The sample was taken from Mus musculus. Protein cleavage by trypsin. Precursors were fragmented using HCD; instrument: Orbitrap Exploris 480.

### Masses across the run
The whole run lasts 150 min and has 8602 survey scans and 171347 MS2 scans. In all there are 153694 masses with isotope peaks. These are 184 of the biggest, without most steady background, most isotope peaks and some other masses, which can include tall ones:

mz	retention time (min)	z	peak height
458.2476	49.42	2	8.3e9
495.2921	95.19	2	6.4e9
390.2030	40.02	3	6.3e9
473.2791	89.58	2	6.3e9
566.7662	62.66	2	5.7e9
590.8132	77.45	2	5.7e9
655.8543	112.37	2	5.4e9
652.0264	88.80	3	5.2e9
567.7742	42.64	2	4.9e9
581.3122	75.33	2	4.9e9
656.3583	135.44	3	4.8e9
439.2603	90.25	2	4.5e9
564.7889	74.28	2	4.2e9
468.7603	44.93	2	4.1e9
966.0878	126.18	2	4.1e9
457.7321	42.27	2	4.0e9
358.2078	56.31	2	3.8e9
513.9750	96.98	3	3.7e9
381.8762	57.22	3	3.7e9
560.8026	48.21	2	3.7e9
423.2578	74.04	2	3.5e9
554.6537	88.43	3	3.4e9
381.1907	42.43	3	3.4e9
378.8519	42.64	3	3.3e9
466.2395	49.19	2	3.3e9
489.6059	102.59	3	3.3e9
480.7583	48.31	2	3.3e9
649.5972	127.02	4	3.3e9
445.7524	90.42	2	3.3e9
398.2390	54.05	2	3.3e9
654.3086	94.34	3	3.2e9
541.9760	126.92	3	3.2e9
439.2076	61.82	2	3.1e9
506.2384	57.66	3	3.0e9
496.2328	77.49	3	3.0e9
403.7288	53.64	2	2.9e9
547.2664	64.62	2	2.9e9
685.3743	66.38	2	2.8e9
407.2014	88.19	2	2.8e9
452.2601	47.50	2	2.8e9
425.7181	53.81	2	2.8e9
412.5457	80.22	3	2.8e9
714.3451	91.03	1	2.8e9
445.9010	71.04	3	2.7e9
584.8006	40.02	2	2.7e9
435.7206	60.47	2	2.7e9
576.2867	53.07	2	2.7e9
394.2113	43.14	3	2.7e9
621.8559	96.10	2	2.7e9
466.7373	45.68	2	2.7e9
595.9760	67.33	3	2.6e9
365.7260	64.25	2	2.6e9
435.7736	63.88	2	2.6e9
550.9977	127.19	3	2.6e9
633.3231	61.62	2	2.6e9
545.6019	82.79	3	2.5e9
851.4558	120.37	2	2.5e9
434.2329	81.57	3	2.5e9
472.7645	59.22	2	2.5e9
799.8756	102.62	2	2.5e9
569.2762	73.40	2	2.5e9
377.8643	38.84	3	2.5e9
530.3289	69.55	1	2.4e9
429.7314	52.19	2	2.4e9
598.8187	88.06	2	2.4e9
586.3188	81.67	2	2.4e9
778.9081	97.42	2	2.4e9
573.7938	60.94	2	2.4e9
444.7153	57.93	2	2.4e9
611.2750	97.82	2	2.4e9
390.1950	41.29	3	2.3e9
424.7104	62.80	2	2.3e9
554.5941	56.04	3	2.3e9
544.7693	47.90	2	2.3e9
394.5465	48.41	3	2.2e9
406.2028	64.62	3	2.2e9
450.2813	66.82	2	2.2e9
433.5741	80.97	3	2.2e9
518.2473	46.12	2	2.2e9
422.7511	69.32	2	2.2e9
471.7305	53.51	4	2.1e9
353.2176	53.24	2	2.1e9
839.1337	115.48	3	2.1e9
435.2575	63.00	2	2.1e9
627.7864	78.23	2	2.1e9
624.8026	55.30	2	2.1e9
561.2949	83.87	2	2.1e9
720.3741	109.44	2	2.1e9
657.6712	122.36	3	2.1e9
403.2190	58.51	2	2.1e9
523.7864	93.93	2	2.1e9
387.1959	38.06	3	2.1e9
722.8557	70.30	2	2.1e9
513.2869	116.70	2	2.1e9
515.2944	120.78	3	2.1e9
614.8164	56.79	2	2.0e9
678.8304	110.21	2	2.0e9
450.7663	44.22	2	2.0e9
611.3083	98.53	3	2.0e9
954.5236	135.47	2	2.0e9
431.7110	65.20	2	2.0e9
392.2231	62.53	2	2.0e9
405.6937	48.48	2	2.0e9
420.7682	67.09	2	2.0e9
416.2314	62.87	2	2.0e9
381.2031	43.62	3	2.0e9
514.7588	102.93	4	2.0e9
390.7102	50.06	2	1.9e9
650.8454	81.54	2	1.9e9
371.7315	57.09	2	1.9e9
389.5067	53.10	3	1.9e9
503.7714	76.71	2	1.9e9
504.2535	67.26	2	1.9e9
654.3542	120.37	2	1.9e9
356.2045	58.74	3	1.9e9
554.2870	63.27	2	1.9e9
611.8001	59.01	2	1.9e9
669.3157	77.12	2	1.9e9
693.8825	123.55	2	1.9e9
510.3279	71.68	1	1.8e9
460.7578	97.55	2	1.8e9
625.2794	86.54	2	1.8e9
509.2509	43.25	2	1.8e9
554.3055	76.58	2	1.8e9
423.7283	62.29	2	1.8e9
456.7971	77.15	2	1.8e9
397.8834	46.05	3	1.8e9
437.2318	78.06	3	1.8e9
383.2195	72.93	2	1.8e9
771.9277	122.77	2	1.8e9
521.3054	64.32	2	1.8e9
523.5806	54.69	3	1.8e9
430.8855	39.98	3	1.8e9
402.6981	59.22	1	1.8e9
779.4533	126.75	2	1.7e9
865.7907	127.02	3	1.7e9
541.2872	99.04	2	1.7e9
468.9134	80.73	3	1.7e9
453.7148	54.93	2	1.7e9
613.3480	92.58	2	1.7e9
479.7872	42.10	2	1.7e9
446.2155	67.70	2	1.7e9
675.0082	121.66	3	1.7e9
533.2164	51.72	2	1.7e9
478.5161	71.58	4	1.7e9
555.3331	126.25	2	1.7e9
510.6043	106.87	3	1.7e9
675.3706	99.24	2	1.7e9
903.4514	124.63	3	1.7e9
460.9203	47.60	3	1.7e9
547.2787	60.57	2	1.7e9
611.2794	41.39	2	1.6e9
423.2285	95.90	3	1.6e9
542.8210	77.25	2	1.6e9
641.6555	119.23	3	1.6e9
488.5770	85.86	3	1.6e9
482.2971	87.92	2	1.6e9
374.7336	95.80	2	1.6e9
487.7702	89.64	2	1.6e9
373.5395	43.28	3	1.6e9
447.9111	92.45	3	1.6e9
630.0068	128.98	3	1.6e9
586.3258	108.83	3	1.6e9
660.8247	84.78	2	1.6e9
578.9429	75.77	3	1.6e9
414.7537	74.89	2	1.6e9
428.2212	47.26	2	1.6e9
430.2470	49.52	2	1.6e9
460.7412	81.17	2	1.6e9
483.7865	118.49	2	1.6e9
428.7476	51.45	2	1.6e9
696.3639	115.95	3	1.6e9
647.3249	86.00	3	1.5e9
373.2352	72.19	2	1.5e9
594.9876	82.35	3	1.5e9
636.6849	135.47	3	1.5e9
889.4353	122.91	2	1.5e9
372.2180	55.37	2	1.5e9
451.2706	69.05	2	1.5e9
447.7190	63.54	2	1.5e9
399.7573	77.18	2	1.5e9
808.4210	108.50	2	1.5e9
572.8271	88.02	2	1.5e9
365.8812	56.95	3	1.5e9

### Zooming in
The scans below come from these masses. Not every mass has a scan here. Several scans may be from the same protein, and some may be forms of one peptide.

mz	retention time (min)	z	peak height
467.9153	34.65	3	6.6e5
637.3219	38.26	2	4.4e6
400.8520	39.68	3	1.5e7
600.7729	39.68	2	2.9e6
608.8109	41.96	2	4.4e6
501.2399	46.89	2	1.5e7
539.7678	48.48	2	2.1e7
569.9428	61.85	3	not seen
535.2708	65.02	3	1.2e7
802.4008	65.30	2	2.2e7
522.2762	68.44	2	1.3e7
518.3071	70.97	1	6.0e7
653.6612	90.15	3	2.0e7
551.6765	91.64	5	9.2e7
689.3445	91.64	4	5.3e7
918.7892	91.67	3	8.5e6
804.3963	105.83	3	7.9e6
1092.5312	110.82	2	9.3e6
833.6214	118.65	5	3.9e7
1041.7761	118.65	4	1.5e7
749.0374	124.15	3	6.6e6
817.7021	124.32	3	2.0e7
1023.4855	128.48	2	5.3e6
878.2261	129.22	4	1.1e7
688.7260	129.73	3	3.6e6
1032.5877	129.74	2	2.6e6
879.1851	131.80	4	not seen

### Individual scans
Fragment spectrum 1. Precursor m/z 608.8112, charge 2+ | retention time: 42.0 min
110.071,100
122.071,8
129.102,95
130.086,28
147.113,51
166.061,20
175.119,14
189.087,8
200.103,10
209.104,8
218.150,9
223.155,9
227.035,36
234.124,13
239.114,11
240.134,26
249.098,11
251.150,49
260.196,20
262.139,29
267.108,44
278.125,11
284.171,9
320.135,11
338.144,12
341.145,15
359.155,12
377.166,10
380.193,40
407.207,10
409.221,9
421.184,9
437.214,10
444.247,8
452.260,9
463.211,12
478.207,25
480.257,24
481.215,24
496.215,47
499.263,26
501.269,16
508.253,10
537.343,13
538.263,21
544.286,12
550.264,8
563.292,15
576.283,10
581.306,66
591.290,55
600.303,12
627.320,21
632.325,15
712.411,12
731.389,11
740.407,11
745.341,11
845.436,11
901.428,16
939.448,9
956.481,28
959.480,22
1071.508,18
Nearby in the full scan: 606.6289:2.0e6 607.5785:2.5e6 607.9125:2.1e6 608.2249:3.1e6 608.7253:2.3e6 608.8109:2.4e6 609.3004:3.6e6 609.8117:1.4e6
Top hit: EKNNVEQDLK
ID confidence: 99%
Alternatives: none
Source protein: Epidermal growth factor receptor substrate 15 (Eps15, P42567)
Peak annotations: y_1-H2O+ 129.102; y_1-NH3+ 130.086; y_1+ 147.113; b_2-H2O+ 240.134; y_2+ 260.196; y_9++ 544.286; p-NH3++ 600.303; y_5+ 632.325; y_6+ 731.389; y_7+ 845.436; y_8+ 959.480

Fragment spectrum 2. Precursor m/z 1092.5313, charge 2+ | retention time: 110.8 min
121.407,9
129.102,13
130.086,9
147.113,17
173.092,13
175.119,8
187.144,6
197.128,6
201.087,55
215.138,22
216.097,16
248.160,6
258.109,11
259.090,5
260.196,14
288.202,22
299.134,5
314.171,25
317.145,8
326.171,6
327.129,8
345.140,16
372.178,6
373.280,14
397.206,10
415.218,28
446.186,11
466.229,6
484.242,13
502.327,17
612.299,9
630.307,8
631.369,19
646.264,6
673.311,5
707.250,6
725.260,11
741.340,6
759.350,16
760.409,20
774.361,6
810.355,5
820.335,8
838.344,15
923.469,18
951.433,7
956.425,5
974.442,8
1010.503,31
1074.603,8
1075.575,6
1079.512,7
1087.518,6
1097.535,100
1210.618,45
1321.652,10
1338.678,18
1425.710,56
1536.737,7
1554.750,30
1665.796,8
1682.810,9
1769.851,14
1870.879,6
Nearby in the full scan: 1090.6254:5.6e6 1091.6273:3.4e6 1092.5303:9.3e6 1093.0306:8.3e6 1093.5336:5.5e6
Top hit: AEITSQESQISSYEEELLK
ID confidence: 99%
Alternatives: none
Source protein: Epidermal growth factor receptor substrate 15 (Eps15, P42567)
Peak annotations: y_1-H2O+ 129.102; y_1-NH3+ 130.086; y_1+ 147.113; a_2+ 173.092; int(IT-CO) 187.144; int(IT-H2O) 197.128; b_2+ 201.087; int(IT) 215.138; int(SQ) 216.097; int(QE) 258.109; int(EE) 259.090; y_2+ 260.196; int(TSQ-H2O) 299.134; b_3+ 314.171; int(TSQ) 317.145; int(SQE-H2O) 327.129; int(SQE) 345.140; int(EEL) 372.178; y_3+ 373.280; b_4-H2O+ 397.206; b_4+ 415.218; int(TSQE) 446.186; b_5-H2O+ 484.242; y_4+ 502.327; b_6-H2O+ 612.299; b_6+ 630.307; y_5+ 631.369; b_7-H2O+ 741.340; b_7+ 759.350; y_6+ 760.409; y_7+ 923.469; b_9-H2O+ 956.425; b_9+ 974.442; y_8+ 1010.503; b_10+ 1087.518; y_9+ 1097.535; y_10+ 1210.618; y_11-NH3+ 1321.652; y_11+ 1338.678; y_12+ 1425.710; y_13-H2O+ 1536.737; y_13+ 1554.750; y_14-NH3+ 1665.796; y_14+ 1682.810; y_15+ 1769.851; y_16+ 1870.879

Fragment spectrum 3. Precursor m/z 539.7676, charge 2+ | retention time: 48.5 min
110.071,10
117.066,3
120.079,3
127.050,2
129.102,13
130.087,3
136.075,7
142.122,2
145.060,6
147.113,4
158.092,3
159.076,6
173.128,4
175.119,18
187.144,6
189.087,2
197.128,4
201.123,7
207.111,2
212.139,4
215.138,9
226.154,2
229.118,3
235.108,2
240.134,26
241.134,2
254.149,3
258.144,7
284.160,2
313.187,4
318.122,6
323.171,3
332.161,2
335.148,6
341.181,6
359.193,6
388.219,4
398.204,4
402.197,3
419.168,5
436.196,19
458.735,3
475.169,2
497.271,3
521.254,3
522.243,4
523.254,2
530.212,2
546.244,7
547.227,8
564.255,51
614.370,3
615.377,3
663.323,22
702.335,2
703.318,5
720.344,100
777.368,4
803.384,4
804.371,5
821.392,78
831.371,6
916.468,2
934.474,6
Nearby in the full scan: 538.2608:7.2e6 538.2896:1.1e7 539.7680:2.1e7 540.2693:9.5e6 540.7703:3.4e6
Top hit: GSLTGVQTC(cam)R
ID confidence: 99%
Alternatives: none
Source protein: Endosialin (Cd248, Q91V98)
Peak annotations: a_2+ 117.066; b_2-H2O+ 127.050; b_2+ 145.060; y_1-NH3+ 158.092; int(TG) 159.076; int(SL-CO) 173.128; y_1+ 175.119; int(LT-CO) 187.144; int(LT-H2O) 197.128; int(SL) 201.123; int(LT) 215.138; b_3-H2O+ 240.134; b_3+ 258.144; y_2-NH3+ 318.122; y_5++ 332.161; y_2+ 335.148; b_4-H2O+ 341.181; b_4+ 359.193; b_5-H2O+ 398.204; y_7-H2O++ 402.197; y_3-NH3+ 419.168; y_3+ 436.196; y_8-H2O++ 458.735; b_6-H2O+ 497.271; y_4-H2O+ 546.244; y_4-NH3+ 547.227; y_4+ 564.255; y_5+ 663.323; y_6-H2O+ 702.335; y_6-NH3+ 703.318; y_6+ 720.344; y_7-H2O+ 803.384; y_7-NH3+ 804.371; y_7+ 821.392; y_8-H2O+ 916.468; y_8+ 934.474

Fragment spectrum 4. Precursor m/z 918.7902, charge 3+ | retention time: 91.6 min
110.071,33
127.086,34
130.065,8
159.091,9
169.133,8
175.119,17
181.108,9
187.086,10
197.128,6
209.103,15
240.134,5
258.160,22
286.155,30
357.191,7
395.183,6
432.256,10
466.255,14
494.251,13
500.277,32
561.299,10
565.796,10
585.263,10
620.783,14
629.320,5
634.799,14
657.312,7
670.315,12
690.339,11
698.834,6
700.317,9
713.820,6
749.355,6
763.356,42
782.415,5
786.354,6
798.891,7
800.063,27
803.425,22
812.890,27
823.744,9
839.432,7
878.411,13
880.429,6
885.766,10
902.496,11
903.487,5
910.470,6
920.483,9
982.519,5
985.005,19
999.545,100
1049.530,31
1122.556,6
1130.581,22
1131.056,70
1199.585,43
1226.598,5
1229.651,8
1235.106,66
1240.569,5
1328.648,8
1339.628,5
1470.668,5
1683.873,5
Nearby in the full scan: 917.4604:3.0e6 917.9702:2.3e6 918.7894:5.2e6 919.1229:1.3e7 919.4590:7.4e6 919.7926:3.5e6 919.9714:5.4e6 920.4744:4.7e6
Top hit: VWAHYEERPVEEVMPVLEEKER
ID confidence: 99%
Alternatives: none
Source protein: Staphylococcal nuclease domain-containing protein 1 (Snd1, Q78PY7)
Peak annotations: imm. H 110.071; imm. W 159.091; int(PV-CO) 169.133; y_1+ 175.119; int(AH-CO) 181.108; int(PV) 197.128; int(AH) 209.103; a_2+ 258.160; b_2+ 286.155; b_3+ 357.191; int(WAH) 395.183; y_3+ 432.256; a_4+ 466.255; b_4+ 494.251; y_8++ 500.277; y_4+ 561.299; y_9++ 565.796; a_5+ 629.320; b_5+ 657.312; y_5+ 690.339; b_11++ 698.834; b_12++ 763.356; b_6+ 786.354; y_19+++ 800.063; y_6+ 803.425; b_13++ 812.890; y_20+++ 823.744; b_14++ 878.411; y_21+++ 885.766; y_7+ 902.496; y_15++ 920.483; y_8-NH3+ 982.519; y_16++ 985.005; y_8+ 999.545; y_17++ 1049.530; y_9+ 1130.581; y_18++ 1131.056; y_19++ 1199.585; y_20-NH3++ 1226.598; y_10+ 1229.651; y_20++ 1235.106; y_14+ 1683.873

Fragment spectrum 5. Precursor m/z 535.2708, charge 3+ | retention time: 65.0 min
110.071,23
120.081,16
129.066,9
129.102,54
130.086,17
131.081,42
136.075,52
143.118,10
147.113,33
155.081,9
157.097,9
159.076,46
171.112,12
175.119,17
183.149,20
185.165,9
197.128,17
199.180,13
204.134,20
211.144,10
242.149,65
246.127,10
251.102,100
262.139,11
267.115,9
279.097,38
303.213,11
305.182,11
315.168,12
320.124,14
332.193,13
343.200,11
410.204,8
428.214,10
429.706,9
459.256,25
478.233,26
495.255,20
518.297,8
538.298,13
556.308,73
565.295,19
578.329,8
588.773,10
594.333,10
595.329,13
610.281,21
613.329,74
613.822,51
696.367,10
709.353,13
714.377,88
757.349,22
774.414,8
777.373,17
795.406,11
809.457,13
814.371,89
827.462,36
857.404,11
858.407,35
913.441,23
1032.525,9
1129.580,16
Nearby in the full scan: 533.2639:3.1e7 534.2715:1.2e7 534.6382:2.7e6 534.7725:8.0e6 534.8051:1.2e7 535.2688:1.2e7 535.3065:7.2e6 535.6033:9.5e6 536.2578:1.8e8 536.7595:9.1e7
Top hit: DYVPPTANLDQKDK
ID confidence: 99%
Alternatives: none
Source protein: Staphylococcal nuclease domain-containing protein 1 (Snd1, Q78PY7)
Peak annotations: y_1-H2O+ 129.102; y_1-NH3+ 130.086; imm. Y 136.075; y_1+ 147.113; a_2+ 251.102; y_2+ 262.139; b_2+ 279.097; y_4+ 518.297; y_10++ 565.295; y_11++ 613.822; y_9+ 1032.525; y_10+ 1129.580
Another precursor seems to contribute: GAILTGPPGTGK, charge 2, m/z 534.81; its peaks: b_2+ 129.066; y_2+ 204.134; b_3+ 242.149; y_3+ 305.182; y_5+ 459.256; y_6+ 556.308; y_7+ 613.329; y_8+ 714.377; y_9+ 827.462

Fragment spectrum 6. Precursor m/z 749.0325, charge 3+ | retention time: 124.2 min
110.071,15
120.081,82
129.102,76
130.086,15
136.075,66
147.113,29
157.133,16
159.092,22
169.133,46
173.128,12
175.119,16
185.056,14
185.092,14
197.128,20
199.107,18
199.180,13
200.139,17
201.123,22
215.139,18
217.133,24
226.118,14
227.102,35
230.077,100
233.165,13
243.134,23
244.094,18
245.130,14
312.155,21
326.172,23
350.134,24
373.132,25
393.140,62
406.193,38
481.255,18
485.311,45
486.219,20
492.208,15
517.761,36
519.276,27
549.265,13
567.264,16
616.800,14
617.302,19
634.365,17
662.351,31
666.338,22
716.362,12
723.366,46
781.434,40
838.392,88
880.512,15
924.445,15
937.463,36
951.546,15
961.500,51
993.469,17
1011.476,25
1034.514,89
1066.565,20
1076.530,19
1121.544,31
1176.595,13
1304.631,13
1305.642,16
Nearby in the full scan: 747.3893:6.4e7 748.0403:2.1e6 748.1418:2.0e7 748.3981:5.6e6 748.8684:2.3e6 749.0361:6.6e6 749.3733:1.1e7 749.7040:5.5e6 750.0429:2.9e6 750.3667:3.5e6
Top hit: AKYDAIFDSLSPVDGFLSGDK
ID confidence: 90%
Alternatives: none
Source protein: Epidermal growth factor receptor substrate 15 (Eps15, P42567)
Peak annotations: imm. F 120.081; y_1-H2O+ 129.102; y_1-NH3+ 130.086; imm. Y 136.075; y_1+ 147.113; int(PV-CO) 169.133; int(SL-CO) 173.128; int(SP) 185.092; int(PV) 197.128; b_2+ 200.139; int(SL) 201.123; int(PVD) 312.155; int(YDA) 350.134; y_4+ 406.193; y_10++ 517.761; y_5+ 519.276; b_5+ 549.265; b_6+ 662.351; y_6+ 666.338; y_7+ 723.366; y_8+ 838.392; b_8+ 924.445; y_9+ 937.463; b_9-H2O+ 993.469; b_9+ 1011.476; y_10+ 1034.514; y_11+ 1121.544; y_13-NH3+ 1304.631; y_13-NH3+ isotope 1305.642
Another precursor seems to contribute: DNYVPEVSALDQEIIEVDPDTKEMLK, charge 4, m/z 748.37; its peaks: b_2+ 230.077; b_3+ 393.140; b_4+ 492.208; y_8+ 961.500; y_9+ 1076.530

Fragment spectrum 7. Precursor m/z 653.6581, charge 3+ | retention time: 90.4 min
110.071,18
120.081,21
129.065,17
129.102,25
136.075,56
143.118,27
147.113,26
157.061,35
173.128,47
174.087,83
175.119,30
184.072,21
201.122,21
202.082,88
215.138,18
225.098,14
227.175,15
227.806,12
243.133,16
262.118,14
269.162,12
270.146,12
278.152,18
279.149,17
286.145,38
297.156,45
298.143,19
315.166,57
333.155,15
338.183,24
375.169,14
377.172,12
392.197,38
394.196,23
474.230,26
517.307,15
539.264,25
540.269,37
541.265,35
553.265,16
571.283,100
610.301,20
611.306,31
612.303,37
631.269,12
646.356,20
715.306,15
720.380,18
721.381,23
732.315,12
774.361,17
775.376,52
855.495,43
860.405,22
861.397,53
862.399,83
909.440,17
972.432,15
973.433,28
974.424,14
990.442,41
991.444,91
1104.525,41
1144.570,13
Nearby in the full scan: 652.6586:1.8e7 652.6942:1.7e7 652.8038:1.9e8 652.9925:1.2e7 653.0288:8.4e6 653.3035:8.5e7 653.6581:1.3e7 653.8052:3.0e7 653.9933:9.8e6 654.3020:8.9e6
Top hit: GIDPPHSLTPEMIPPSDR
ID confidence: 90%
Alternatives: none
Source protein: Epidermal growth factor receptor substrate 15 (Eps15, P42567)
Peak annotations: imm. H 110.071; a_2+ 143.118; y_1+ 175.119; b_3+ 286.145; y_3+ 377.172; y_4+ 474.230; y_5-H2O+ 553.265; y_5+ 571.283; b_11+ 1144.570
Another precursor seems to contribute: NSLESYAFNMK, charge 2, m/z 652.30; its peaks: y_1+ 147.113; b_2+ 202.082; y_2+ 278.152; b_3+ 315.166; y_3+ 392.197; y_4+ 539.264; y_5+ 610.301

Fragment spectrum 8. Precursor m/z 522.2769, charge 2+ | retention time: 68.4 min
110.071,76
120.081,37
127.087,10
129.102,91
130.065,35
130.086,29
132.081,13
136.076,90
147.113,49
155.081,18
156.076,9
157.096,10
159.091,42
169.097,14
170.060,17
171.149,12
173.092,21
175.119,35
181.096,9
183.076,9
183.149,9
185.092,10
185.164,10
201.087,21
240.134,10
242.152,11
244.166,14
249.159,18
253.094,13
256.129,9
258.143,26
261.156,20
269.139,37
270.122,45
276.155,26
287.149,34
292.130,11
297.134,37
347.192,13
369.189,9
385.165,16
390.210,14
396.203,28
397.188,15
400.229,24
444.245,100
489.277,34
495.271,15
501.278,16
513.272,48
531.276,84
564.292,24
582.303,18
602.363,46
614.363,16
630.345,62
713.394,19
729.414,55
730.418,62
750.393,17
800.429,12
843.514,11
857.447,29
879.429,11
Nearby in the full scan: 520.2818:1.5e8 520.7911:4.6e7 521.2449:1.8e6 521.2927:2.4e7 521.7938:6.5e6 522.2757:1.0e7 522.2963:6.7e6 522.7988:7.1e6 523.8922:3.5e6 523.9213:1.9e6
Top hit: QWVVSPAEK
ID confidence: 99%
Alternatives: none
Source protein: a variant or close relative of Epidermal growth factor receptor substrate 15 (Eps15, P42567)
Peak annotations: y_1-H2O+ 129.102; y_1-NH3+ 130.086; y_1+ 147.113; imm. W 159.091; int(SPA) 256.129; y_2-H2O+ 258.143; y_2+ 276.155; a_2+ 287.149; b_2-H2O+ 297.134; y_3+ 347.192; b_3-H2O+ 396.203; b_3-NH3+ 397.188; y_4+ 444.245; b_4-H2O+ 495.271; y_5+ 531.276; b_5-H2O+ 582.303; y_6+ 630.345; y_7+ 729.414; b_7-H2O+ 750.393; b_8-H2O+ 879.429

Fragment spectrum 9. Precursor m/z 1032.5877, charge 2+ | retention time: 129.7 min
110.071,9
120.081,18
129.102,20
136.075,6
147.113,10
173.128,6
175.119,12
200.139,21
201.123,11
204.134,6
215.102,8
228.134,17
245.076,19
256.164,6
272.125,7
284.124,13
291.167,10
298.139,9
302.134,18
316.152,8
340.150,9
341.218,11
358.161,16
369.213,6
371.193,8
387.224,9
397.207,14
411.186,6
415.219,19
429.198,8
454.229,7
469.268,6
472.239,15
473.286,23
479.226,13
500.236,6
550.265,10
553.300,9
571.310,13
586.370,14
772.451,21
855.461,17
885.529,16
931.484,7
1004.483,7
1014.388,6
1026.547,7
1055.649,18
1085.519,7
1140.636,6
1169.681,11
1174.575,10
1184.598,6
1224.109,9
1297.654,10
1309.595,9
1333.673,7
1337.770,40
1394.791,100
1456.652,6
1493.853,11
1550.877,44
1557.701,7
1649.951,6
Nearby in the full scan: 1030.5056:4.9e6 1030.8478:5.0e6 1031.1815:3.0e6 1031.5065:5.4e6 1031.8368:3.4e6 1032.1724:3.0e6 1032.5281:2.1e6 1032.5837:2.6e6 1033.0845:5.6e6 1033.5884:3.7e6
Top hit: VDSLVGVGPANGLLWIGLQR
ID confidence: 99%
Alternatives: none
Source protein: Endosialin (Cd248, Q91V98)
Peak annotations: int(SL-CO) 173.128; y_1+ 175.119; int(SL) 201.123; b_2+ 215.102; int(VGV) 256.164; b_3-H2O+ 284.124; int(DSL-H2O) 298.139; b_3+ 302.134; int(DSL) 316.152; a_4+ 387.224; b_4-H2O+ 397.207; b_4+ 415.219; y_4+ 473.286; b_6-H2O+ 553.300; b_6+ 571.310; y_5+ 586.370; y_6+ 772.451; y_7+ 885.529; y_9+ 1055.649; y_10+ 1169.681; y_12+ 1337.770; y_13+ 1394.791; y_14+ 1493.853; y_15+ 1550.877; y_16+ 1649.951
Another precursor seems to contribute: EDLAAFVEELDKVEAQEREDILAGMSGK, charge 3, m/z 1031.51; its peaks: y_1+ 147.113; y_2+ 204.134; b_2+ 245.076; y_3+ 291.167; b_3+ 358.161; b_4+ 429.198; y_5+ 479.226; b_5+ 500.236; y_6+ 550.265

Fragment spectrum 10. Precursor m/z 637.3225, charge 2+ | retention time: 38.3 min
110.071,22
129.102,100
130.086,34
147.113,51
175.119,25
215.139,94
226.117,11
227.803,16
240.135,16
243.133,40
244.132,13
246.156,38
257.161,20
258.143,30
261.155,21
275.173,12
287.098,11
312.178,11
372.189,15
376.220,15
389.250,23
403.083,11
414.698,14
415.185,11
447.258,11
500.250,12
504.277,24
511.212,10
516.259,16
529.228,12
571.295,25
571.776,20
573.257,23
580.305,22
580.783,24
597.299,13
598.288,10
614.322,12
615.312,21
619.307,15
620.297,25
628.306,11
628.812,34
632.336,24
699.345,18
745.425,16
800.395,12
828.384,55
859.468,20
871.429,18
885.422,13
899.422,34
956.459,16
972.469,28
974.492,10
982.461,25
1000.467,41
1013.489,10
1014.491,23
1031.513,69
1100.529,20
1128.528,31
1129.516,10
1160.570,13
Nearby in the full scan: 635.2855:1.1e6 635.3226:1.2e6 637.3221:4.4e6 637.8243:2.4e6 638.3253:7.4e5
Top hit: LEGDNIQDKNK
ID confidence: 99%
Alternatives: none
Source protein: Staphylococcal nuclease domain-containing protein 1 (Snd1, Q78PY7)
Peak annotations: y_1-H2O+ 129.102; y_1-NH3+ 130.086; y_1+ 147.113; a_2+ 215.139; b_2+ 243.133; y_2-NH3+ 244.132; y_2+ 261.155; int(GDN) 287.098; int(QDK) 372.189; y_3+ 389.250; b_4+ 415.185; y_4+ 504.277; b_5-H2O+ 511.212; y_9++ 516.259; b_5+ 529.228; y_10-H2O++ 571.776; y_10++ 580.783; y_5-H2O+ 614.322; y_5-NH3+ 615.312; p-NH3++ 628.812; y_5+ 632.336; y_6+ 745.425; y_7+ 859.468; y_8+ 974.492; b_9+ 1013.489; y_9-NH3+ 1014.491; y_9+ 1031.513; y_10+ 1160.570

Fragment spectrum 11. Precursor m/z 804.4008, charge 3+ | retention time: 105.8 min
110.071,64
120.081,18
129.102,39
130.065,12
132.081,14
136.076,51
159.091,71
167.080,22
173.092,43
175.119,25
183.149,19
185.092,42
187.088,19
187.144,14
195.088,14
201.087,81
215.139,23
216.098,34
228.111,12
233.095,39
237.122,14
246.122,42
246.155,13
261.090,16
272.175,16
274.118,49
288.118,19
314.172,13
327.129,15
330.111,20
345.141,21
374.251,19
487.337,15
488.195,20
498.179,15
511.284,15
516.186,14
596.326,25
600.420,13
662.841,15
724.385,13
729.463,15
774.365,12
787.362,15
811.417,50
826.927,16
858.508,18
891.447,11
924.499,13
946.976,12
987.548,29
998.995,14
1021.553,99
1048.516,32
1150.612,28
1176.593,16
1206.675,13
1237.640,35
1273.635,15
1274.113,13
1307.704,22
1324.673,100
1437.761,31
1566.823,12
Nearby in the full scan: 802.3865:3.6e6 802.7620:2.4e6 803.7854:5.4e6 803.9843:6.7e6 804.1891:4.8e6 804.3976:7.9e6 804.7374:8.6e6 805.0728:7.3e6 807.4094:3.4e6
Against scan 2, the neutral mass is about 227.13 Da heavier. Recurring here: scan 2's b_2+ and b_3+. Shifted by that mass: scan 2's y_1+ to 374.251 (y_3+ here), y_2+ to 487.337 (y_4+ here), y_3+ to 600.420 (y_5+ here), y_4+ to 729.463 (y_6+ here), y_5+ to 858.508 (y_7+ here).
Top hit: AEITSQESQISSYEEELLKAR
ID confidence: 99%
Alternatives: none
Source protein: Epidermal growth factor receptor substrate 15 (Eps15, P42567)
Peak annotations: imm. Y 136.076; a_2+ 173.092; y_1+ 175.119; b_2+ 201.087; y_2+ 246.155; b_3+ 314.172; int(SQE-H2O) 327.129; int(SQE) 345.141; y_3+ 374.251; y_4+ 487.337; y_5+ 600.420; y_11++ 662.841; y_6+ 729.463; y_14++ 826.927; y_7+ 858.508; y_15++ 891.447; y_8+ 987.548; y_17++ 998.995; y_9+ 1150.612; y_10+ 1237.640; y_11+ 1324.673; y_12+ 1437.761
Another precursor seems to contribute: EMSWIADTYASTIGHYDINAHAC(cam)VTGKPISQGGIHGR, charge 5, m/z 803.59; its peaks: b_2+ 261.090; y_6+ 596.326; y_7+ 724.385; y_8+ 811.417; y_9+ 924.499; y_10+ 1021.553; y_12+ 1206.675; y_15+ 1566.823

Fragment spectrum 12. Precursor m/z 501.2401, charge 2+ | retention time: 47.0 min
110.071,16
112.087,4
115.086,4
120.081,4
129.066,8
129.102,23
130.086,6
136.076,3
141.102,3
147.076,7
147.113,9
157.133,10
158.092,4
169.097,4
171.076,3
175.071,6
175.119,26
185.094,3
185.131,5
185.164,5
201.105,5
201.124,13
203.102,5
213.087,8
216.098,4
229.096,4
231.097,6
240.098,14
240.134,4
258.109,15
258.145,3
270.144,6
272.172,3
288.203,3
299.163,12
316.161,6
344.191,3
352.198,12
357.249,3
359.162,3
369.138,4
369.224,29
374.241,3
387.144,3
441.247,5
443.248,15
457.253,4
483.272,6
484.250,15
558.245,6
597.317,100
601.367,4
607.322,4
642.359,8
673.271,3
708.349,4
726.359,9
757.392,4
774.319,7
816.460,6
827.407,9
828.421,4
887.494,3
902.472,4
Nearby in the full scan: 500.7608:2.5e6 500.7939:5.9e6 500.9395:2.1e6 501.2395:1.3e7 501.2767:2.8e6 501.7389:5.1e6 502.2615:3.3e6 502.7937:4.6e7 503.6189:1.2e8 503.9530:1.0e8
Top hit: SSTEPMPPR
ID confidence: 99%
Alternatives: none
Source protein: Endosialin (Cd248, Q91V98)
Peak annotations: imm. R-NH3 112.087; a_2+ 147.076; y_1-NH3+ 158.092; b_2+ 175.071; y_1+ 175.119; int(TE-CO) 203.102; int(TE-H2O) 213.087; int(TE) 231.097; b_3-H2O+ 258.109; y_2+ 272.172; y_5++ 299.163; y_3-NH3+ 352.198; y_3+ 369.224; y_5+ 597.317; y_6-H2O+ 708.349; y_6+ 726.359; y_7+ 827.407
Another precursor seems to contribute: LASQVQVQK, charge 2, m/z 500.79; its peaks: y_1+ 147.113; y_3+ 374.241; y_5+ 601.367; y_7+ 816.460; y_8+ 887.494

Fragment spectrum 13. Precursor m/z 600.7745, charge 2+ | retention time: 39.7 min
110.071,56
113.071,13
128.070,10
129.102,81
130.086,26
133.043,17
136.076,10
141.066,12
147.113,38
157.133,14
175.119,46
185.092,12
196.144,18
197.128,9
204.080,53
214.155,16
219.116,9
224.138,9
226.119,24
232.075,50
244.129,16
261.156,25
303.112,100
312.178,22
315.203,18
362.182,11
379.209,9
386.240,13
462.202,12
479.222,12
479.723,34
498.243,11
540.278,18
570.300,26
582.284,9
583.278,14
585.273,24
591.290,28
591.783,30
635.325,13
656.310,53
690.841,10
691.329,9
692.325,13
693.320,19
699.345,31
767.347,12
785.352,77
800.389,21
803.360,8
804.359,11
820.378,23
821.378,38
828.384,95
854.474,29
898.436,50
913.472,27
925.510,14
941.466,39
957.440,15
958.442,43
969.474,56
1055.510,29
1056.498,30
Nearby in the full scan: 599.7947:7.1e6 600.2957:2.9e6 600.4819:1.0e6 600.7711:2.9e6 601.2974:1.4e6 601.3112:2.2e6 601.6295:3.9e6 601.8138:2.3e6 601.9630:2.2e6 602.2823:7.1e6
Top hit: C(cam)AALEASGEHR
ID confidence: 99%
Alternatives: none
Source protein: Endosialin (Cd248, Q91V98)
Peak annotations: imm. H 110.071; a_1+ 133.043; y_1+ 175.119; a_2+ 204.080; b_2+ 232.075; b_3+ 303.112; y_2+ 312.178; y_4+ 498.243; y_5+ 585.273; y_6+ 656.310; y_7-H2O+ 767.347; y_7+ 785.352; y_8+ 898.436; y_9+ 969.474
Another precursor seems to contribute: ASM(ox)VQSQEAPKQDAPAK, charge 3, m/z 601.30; its peaks: y_1+ 147.113; y_3+ 315.203; y_4+ 386.240; y_8+ 854.474; y_9+ 925.510

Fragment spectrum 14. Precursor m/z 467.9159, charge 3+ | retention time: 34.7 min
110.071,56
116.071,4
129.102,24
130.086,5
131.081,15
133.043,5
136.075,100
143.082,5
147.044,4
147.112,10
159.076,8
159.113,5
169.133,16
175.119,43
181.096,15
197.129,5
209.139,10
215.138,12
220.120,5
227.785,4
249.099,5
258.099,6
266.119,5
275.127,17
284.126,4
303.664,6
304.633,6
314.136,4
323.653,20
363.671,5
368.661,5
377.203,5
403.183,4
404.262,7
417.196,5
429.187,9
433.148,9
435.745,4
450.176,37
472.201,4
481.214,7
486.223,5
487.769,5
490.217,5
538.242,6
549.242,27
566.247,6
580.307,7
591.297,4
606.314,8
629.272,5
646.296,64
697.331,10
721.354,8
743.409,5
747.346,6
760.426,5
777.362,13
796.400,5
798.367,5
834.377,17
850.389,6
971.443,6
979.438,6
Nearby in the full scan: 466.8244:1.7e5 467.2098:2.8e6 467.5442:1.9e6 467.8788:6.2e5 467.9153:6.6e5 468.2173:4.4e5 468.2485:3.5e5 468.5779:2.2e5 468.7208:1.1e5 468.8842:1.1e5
Compared with scan 10, this peptide measures about 128.10 Da heavier. Shared peaks include that scan's y_1+. Moved by the same mass, divided by the ion's charge: that scan's y_5+ to 760.426 (y_6+ here), y_9++ to 580.307 (y_10++ here).
Top hit: LEGDNIQDKNKK
ID confidence: 90%
Alternatives: none
Source protein: Staphylococcal nuclease domain-containing protein 1 (Snd1, Q78PY7)
Peak annotations: y_1-H2O+ 129.102; y_1-NH3+ 130.086; y_1+ 147.112; a_2+ 215.138; y_10++ 580.307; y_6-NH3+ 743.409; y_6+ 760.426
Another precursor seems to contribute: YQHHSTPVC(cam)DR, charge 3, m/z 467.21; its peaks: y_1+ 175.119; b_3+ 429.187; y_3+ 450.176; y_4+ 549.242; b_4+ 566.247; y_5+ 646.296; y_6+ 747.346; y_7+ 834.377; y_8+ 971.443

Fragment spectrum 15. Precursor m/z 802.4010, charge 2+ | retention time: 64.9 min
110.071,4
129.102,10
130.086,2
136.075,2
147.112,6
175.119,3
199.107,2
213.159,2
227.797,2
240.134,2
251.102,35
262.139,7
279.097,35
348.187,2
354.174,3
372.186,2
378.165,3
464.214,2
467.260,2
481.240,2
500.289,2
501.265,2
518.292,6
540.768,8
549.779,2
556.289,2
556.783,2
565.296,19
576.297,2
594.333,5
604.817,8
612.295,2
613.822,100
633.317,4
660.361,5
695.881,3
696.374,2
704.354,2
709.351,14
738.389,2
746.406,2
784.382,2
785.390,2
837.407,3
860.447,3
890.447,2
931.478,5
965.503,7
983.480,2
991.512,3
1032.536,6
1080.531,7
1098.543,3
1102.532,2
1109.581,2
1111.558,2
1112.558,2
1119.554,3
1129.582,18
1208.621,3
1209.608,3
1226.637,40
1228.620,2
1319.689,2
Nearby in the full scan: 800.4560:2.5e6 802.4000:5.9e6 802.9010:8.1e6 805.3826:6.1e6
The same neutral mass as scan 5, in a different charge state and at about the same time. Shared peaks include scan 5's b_2+, y_1+, y_2+, y_4+, y_9+, y_10+, y_10++ and y_11++.
Top hit: DYVPPTANLDQKDK
ID confidence: 99%
Alternatives: none
Source protein: Staphylococcal nuclease domain-containing protein 1 (Snd1, Q78PY7)
Peak annotations: y_1-H2O+ 129.102; y_1-NH3+ 130.086; imm. Y 136.075; y_1+ 147.112; int(PT) 199.107; a_2+ 251.102; y_2+ 262.139; b_2+ 279.097; int(DQK) 372.186; b_3+ 378.165; int(PPTAN) 481.240; y_4-NH3+ 501.265; y_4+ 518.292; y_10-H2O++ 556.289; y_10-NH3++ 556.783; y_10++ 565.296; y_11-H2O++ 604.817; int(PTANLD) 612.295; y_11++ 613.822; y_5+ 633.317; y_6+ 746.406; y_7+ 860.447; y_8+ 931.478; y_9+ 1032.536; y_10-NH3+ 1112.558; y_10+ 1129.582; y_11-H2O+ 1208.621; y_11-NH3+ 1209.608; y_11+ 1226.637

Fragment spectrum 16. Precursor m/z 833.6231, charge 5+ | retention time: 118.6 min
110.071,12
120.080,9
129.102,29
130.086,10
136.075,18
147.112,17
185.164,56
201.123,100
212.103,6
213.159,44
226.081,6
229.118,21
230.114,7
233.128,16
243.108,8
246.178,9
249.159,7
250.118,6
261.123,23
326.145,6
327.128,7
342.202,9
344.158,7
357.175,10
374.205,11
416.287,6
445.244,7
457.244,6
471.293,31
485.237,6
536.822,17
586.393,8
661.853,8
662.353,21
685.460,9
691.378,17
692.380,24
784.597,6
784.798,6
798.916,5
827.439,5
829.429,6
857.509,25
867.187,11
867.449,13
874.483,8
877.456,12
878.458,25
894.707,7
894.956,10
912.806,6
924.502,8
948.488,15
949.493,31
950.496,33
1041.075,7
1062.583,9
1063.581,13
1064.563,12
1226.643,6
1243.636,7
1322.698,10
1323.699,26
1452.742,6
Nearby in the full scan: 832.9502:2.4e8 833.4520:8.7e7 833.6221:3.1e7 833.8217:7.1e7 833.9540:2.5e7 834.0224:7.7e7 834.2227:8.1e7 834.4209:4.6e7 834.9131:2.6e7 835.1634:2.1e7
Top hit: DIQNTQC(cam)LLNVEHLSASC(cam)PHVTLQFADSKGDVGLGLVK
ID confidence: 90%
Alternatives: none
Source protein: Staphylococcal nuclease domain-containing protein 1 (Snd1, Q78PY7)
Peak annotations: imm. H 110.071; imm. F 120.080; y_1-H2O+ 129.102; y_1-NH3+ 130.086; y_1+ 147.112; a_2+ 201.123; b_2+ 229.118; y_2+ 246.178; int(QNT-H2O) 326.145; int(QNT) 344.158; b_3+ 357.175; y_4+ 416.287; int(IQNT) 457.244; y_11++ 536.822; y_6+ 586.393; y_7+ 685.460; y_24+++ 829.429; y_9+ 857.509; y_17++ 874.483; y_26+++ 912.806; y_20++ 1041.075; y_30+++ 1064.563; y_24++ 1243.636

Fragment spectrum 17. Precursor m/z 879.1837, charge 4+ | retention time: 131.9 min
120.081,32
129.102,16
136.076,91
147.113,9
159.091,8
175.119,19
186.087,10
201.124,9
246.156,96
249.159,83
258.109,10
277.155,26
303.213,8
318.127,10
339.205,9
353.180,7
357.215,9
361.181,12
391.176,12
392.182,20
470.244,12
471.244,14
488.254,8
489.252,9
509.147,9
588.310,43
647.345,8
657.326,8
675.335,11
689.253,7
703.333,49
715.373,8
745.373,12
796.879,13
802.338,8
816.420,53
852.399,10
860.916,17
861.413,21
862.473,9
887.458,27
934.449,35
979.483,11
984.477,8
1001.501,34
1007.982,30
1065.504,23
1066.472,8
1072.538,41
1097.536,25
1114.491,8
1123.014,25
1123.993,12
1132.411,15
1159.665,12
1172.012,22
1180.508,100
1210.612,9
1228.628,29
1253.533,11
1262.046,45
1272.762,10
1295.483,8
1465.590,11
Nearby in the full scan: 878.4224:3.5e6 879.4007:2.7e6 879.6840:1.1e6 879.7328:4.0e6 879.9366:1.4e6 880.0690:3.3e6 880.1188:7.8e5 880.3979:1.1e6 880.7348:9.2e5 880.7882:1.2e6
Relative to scan 2, this peptide measures about 1329.66 Da heavier. Shared peaks include that scan's y_1+, y_9+ and y_10+.
Top hit: C(cam)AEEAQLISSLKAEITSQESQISSYEEELLK
ID confidence: 60%
Alternatives: something unlisted (confidence 40%)
Source protein: Epidermal growth factor receptor substrate 15 (Eps15, P42567), if the peptide is right
Peak annotations: y_1-H2O+ 129.102; imm. Y 136.076; y_1+ 147.113; b_12-NH3++ 657.326; b_6+ 689.253; b_7+ 802.338; y_9+ 1097.536; y_10+ 1210.612

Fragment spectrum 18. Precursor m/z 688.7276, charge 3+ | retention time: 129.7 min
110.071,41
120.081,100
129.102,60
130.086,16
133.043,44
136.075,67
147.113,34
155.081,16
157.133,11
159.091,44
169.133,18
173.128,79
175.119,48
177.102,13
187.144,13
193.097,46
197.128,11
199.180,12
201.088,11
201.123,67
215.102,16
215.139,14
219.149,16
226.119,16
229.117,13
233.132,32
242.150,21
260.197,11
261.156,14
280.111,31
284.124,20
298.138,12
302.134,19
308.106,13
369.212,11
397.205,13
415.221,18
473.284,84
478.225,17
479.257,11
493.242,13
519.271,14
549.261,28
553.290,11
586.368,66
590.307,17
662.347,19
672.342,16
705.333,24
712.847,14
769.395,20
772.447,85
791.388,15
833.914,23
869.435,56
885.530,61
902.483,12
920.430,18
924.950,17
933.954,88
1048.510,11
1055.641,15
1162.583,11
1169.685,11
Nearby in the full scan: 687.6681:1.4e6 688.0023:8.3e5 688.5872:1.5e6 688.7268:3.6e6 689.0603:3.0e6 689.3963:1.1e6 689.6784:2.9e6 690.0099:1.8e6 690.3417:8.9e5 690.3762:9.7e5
Same neutral mass as scan 9, at another charge and at about the same time. Recurring here: scan 9's b_4+, y_1+, y_4+, y_5+, y_6+, y_7+, y_9+ and y_10+.
Top hit: VDSLVGVGPANGLLWIGLQR
ID confidence: 99%
Alternatives: none
Source protein: Endosialin (Cd248, Q91V98)
Peak annotations: imm. W 159.091; y_1+ 175.119; b_2+ 215.102; int(GPA) 226.119; b_3-H2O+ 284.124; b_3+ 302.134; b_4-H2O+ 397.205; b_4+ 415.221; y_4+ 473.284; b_6-H2O+ 553.290; y_5+ 586.368; y_6+ 772.447; y_7+ 885.530; y_9+ 1055.641; y_10+ 1169.685

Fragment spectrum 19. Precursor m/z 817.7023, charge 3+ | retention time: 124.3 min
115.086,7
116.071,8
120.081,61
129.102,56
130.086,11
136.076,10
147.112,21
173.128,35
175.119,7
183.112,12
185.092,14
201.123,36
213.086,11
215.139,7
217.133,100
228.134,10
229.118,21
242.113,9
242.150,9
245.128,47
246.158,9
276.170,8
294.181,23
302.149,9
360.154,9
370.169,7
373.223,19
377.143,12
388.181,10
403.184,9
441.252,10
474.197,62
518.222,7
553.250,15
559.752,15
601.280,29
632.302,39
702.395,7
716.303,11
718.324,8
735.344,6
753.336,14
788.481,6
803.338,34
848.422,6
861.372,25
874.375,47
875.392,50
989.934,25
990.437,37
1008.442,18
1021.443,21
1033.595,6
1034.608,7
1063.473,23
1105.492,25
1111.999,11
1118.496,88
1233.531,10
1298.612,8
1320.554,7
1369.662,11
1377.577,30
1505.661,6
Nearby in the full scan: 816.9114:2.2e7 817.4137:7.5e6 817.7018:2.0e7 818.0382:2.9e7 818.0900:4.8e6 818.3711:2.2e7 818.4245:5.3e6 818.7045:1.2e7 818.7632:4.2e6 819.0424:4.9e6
Top hit: IDPFGGDPFKGSDPFASDC(cam)FFK
ID confidence: 99%
Alternatives: none
Source protein: Epidermal growth factor receptor substrate 15 (Eps15, P42567)
Peak annotations: imm. F 120.081; y_1-H2O+ 129.102; y_1-NH3+ 130.086; y_1+ 147.112; int(DP-CO) 185.092; a_2+ 201.123; int(DP) 213.086; int(PF-CO) 217.133; b_2+ 229.118; int(PF) 245.128; y_2-H2O+ 276.170; y_2+ 294.181; int(PFG) 302.149; int(DPF) 360.154; int(PFK) 373.223; int(FGGD) 377.143; int(KGSD) 388.181; y_3+ 441.252; int(PFGGD) 474.197; int(PFASD) 518.222; y_9++ 559.752; y_4+ 601.280; int(PFKGSD) 632.302; y_5+ 716.303; y_13++ 753.336; y_6+ 803.338; y_7+ 874.375; y_15++ 875.392; y_18++ 989.934; y_18++ isotope 990.437; y_8+ 1021.443; y_19++ 1063.473; y_20++ 1111.999; y_9+ 1118.496; y_10+ 1233.531; y_11+ 1320.554; y_12+ 1377.577; y_13+ 1505.661

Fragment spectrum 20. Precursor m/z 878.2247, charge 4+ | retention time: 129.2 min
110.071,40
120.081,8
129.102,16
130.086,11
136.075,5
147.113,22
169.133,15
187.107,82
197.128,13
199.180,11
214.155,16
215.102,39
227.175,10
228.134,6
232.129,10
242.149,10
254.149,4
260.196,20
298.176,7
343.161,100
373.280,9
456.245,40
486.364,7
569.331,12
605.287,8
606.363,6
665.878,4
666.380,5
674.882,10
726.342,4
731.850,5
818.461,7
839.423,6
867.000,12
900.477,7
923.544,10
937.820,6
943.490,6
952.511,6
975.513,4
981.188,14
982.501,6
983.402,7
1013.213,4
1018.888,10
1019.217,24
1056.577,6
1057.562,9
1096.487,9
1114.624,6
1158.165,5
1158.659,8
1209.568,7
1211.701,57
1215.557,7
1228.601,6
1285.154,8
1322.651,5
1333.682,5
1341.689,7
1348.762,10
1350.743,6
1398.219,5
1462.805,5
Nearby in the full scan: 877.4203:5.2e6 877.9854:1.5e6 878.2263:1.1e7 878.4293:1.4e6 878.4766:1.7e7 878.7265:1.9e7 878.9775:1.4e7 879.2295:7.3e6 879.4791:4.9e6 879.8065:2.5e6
Top hit: DVQIILESC(cam)HNQNLLGTILHPNGNITELLLK
ID confidence: 99%
Alternatives: none
Source protein: Staphylococcal nuclease domain-containing protein 1 (Snd1, Q78PY7)
Peak annotations: imm. H 110.071; y_1-H2O+ 129.102; y_1-NH3+ 130.086; y_1+ 147.113; a_2+ 187.107; int(II-CO) 199.180; int(QI-CO) 214.155; b_2+ 215.102; int(II) 227.175; int(VQ) 228.134; int(QI) 242.149; y_2+ 260.196; b_3+ 343.161; y_3+ 373.280; b_4+ 456.245; y_4+ 486.364; b_5+ 569.331; y_12-H2O++ 665.878; y_12-H2O++ isotope 666.380; y_12++ 674.882; y_16++ 867.000; y_24+++ 900.477; y_17++ 923.544; y_25+++ 943.490; y_26+++ 981.188; y_27+++ 1018.888; y_27+++ isotope 1019.217; y_28+++ 1056.577; y_21++ 1158.165; y_21++ isotope 1158.659; y_11+ 1211.701; y_12+ 1348.762

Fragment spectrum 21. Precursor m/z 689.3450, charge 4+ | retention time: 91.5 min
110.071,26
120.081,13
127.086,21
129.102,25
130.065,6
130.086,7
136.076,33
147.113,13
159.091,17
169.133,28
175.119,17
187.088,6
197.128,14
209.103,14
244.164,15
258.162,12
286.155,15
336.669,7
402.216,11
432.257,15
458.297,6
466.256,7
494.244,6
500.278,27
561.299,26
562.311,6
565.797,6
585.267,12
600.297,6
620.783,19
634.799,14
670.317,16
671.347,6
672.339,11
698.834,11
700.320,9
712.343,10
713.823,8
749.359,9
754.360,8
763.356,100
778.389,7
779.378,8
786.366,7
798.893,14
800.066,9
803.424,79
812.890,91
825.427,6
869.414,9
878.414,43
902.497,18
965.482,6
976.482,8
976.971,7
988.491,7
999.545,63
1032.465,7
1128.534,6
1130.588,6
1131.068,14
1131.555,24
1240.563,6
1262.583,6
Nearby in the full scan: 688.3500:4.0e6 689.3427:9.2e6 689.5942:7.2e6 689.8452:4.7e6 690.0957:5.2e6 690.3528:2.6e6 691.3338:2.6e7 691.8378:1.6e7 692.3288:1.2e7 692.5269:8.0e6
The same neutral mass as scan 4, in a different charge state and at about the same time. The peaks in common include that scan's y_6+, y_7+, y_8+, y_8++, y_9+, y_9++, y_18++ and y_19+++.
Top hit: VWAHYEERPVEEVMPVLEEKER
ID confidence: 99%
Alternatives: none
Source protein: Staphylococcal nuclease domain-containing protein 1 (Snd1, Q78PY7)
Peak annotations: imm. H 110.071; imm. Y 136.076; imm. W 159.091; int(PV-CO) 169.133; y_1+ 175.119; int(PV) 197.128; int(AH) 209.103; a_2+ 258.162; b_2+ 286.155; y_5-H2O++ 336.669; y_6++ 402.216; y_3+ 432.257; y_8++ 500.278; y_4+ 561.299; y_9++ 565.797; y_19++++ 600.297; b_11++ 698.834; b_12++ 763.356; y_19+++ 800.066; y_6+ 803.424; b_13++ 812.890; b_14-H2O++ 869.414; b_14++ 878.414; y_7+ 902.497; y_8+ 999.545; y_9+ 1130.588; y_18++ 1131.068

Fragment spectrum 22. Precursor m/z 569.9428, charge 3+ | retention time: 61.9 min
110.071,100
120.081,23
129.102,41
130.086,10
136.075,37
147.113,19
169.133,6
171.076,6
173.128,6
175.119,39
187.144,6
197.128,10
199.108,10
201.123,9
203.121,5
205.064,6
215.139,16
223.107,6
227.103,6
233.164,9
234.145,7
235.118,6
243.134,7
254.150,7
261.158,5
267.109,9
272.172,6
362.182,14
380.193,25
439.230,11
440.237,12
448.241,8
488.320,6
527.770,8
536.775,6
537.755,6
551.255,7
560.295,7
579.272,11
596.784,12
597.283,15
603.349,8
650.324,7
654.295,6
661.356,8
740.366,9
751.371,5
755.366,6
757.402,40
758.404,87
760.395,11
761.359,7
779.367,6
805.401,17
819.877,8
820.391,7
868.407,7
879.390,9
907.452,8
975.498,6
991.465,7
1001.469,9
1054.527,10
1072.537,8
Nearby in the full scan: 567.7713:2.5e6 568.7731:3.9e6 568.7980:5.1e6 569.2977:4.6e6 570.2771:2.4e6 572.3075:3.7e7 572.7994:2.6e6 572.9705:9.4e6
Top hit: no reliable match

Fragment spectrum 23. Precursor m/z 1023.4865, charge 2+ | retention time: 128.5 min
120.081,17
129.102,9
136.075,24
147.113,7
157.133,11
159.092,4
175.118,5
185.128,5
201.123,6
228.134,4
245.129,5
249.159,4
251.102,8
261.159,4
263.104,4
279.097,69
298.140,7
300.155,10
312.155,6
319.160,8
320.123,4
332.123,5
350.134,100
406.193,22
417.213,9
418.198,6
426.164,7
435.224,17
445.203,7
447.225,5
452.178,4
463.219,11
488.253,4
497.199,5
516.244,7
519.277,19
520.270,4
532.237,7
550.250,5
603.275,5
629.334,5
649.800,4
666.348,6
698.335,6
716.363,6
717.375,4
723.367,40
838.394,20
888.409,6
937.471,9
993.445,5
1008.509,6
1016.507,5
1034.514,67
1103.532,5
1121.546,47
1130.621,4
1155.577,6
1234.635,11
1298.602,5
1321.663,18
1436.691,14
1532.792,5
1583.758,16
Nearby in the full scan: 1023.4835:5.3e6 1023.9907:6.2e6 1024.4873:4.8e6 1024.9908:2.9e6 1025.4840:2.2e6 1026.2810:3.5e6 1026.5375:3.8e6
Against scan 6, the neutral mass is about 199.12 Da lighter. Shared peaks include scan 6's y_1+, y_4+, y_5+, y_6+, y_7+, y_8+, y_10+ and y_11+.
Top hit: YDAIFDSLSPVDGFLSGDK
ID confidence: 99%
Alternatives: none
Source protein: Epidermal growth factor receptor substrate 15 (Eps15, P42567)
Peak annotations: imm. F 120.081; y_1-H2O+ 129.102; imm. Y 136.075; y_1+ 147.113; int(AI-CO) 157.133; int(AI) 185.128; int(SL) 201.123; a_2+ 251.102; int(IF) 261.159; int(FD) 263.104; b_2+ 279.097; int(DAI) 300.155; int(PVD) 312.155; y_3+ 319.160; int(DGF) 320.123; b_3-H2O+ 332.123; b_3+ 350.134; y_4+ 406.193; a_4+ 435.224; b_4-H2O+ 445.203; int(DAIF) 447.225; b_4+ 463.219; int(PVDGF) 516.244; y_5+ 519.277; y_6+ 666.348; y_7+ 723.367; y_8+ 838.394; y_10-H2O+ 1016.507; y_10+ 1034.514; y_11-H2O+ 1103.532; y_11+ 1121.546; y_12+ 1234.635; y_13+ 1321.663; y_14+ 1436.691; y_15+ 1583.758

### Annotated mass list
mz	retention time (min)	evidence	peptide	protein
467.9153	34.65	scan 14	LEGDNIQDKNKK	Snd1
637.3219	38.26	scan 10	LEGDNIQDKNK	Snd1
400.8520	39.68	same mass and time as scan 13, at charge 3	C(cam)AALEASGEHR	Cd248
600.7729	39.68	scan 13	C(cam)AALEASGEHR	Cd248
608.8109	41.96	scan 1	EKNNVEQDLK	Eps15
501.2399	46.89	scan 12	SSTEPMPPR	Cd248
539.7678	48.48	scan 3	GSLTGVQTC(cam)R	Cd248
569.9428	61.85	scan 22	unassigned	-
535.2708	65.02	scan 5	DYVPPTANLDQKDK	Snd1
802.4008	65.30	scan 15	DYVPPTANLDQKDK	Snd1
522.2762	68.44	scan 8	QWVVSPAEK	a variant or close relative of Eps15
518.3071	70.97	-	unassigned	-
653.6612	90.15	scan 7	GIDPPHSLTPEMIPPSDR	Eps15
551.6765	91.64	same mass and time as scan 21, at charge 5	VWAHYEERPVEEVMPVLEEKER	Snd1
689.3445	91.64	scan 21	VWAHYEERPVEEVMPVLEEKER	Snd1
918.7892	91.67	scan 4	VWAHYEERPVEEVMPVLEEKER	Snd1
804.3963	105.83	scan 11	AEITSQESQISSYEEELLKAR	Eps15
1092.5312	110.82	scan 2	AEITSQESQISSYEEELLK	Eps15
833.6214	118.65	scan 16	DIQNTQC(cam)LLNVEHLSASC(cam)PHVTLQFADSKGDVGLGLVK	Snd1
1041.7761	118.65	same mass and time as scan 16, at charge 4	DIQNTQC(cam)LLNVEHLSASC(cam)PHVTLQFADSKGDVGLGLVK	Snd1
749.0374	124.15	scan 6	AKYDAIFDSLSPVDGFLSGDK	Eps15
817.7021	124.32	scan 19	IDPFGGDPFKGSDPFASDC(cam)FFK	Eps15
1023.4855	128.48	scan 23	YDAIFDSLSPVDGFLSGDK	Eps15
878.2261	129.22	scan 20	DVQIILESC(cam)HNQNLLGTILHPNGNITELLLK	Snd1
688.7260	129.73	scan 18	VDSLVGVGPANGLLWIGLQR	Cd248
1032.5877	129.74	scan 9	VDSLVGVGPANGLLWIGLQR	Cd248
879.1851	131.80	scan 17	C(cam)AEEAQLISSLKAEITSQESQISSYEEELLK (uncertain)	Eps15, if the peptide is right

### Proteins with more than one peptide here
- Scans 1, 2, 6, 7, 8, 11, 19 and 23: 8 peptides of Epidermal growth factor receptor substrate 15 (Eps15, P42567) or of its close relatives. Scan 17 may belong here too.
- Scans 3, 9, 12, 13 and 18: 4 peptides of Endosialin (Cd248, Q91V98). These scans cover residues 70-89, 131-141 and 744-762 of its 765 residues.
- Scans 4, 5, 10, 14, 15, 16, 20 and 21: 6 peptides of Staphylococcal nuclease domain-containing protein 1 (Snd1, Q78PY7). These scans cover residues 260-290, 328-341, 378-389, 657-678 and 820-857 of its 910 residues.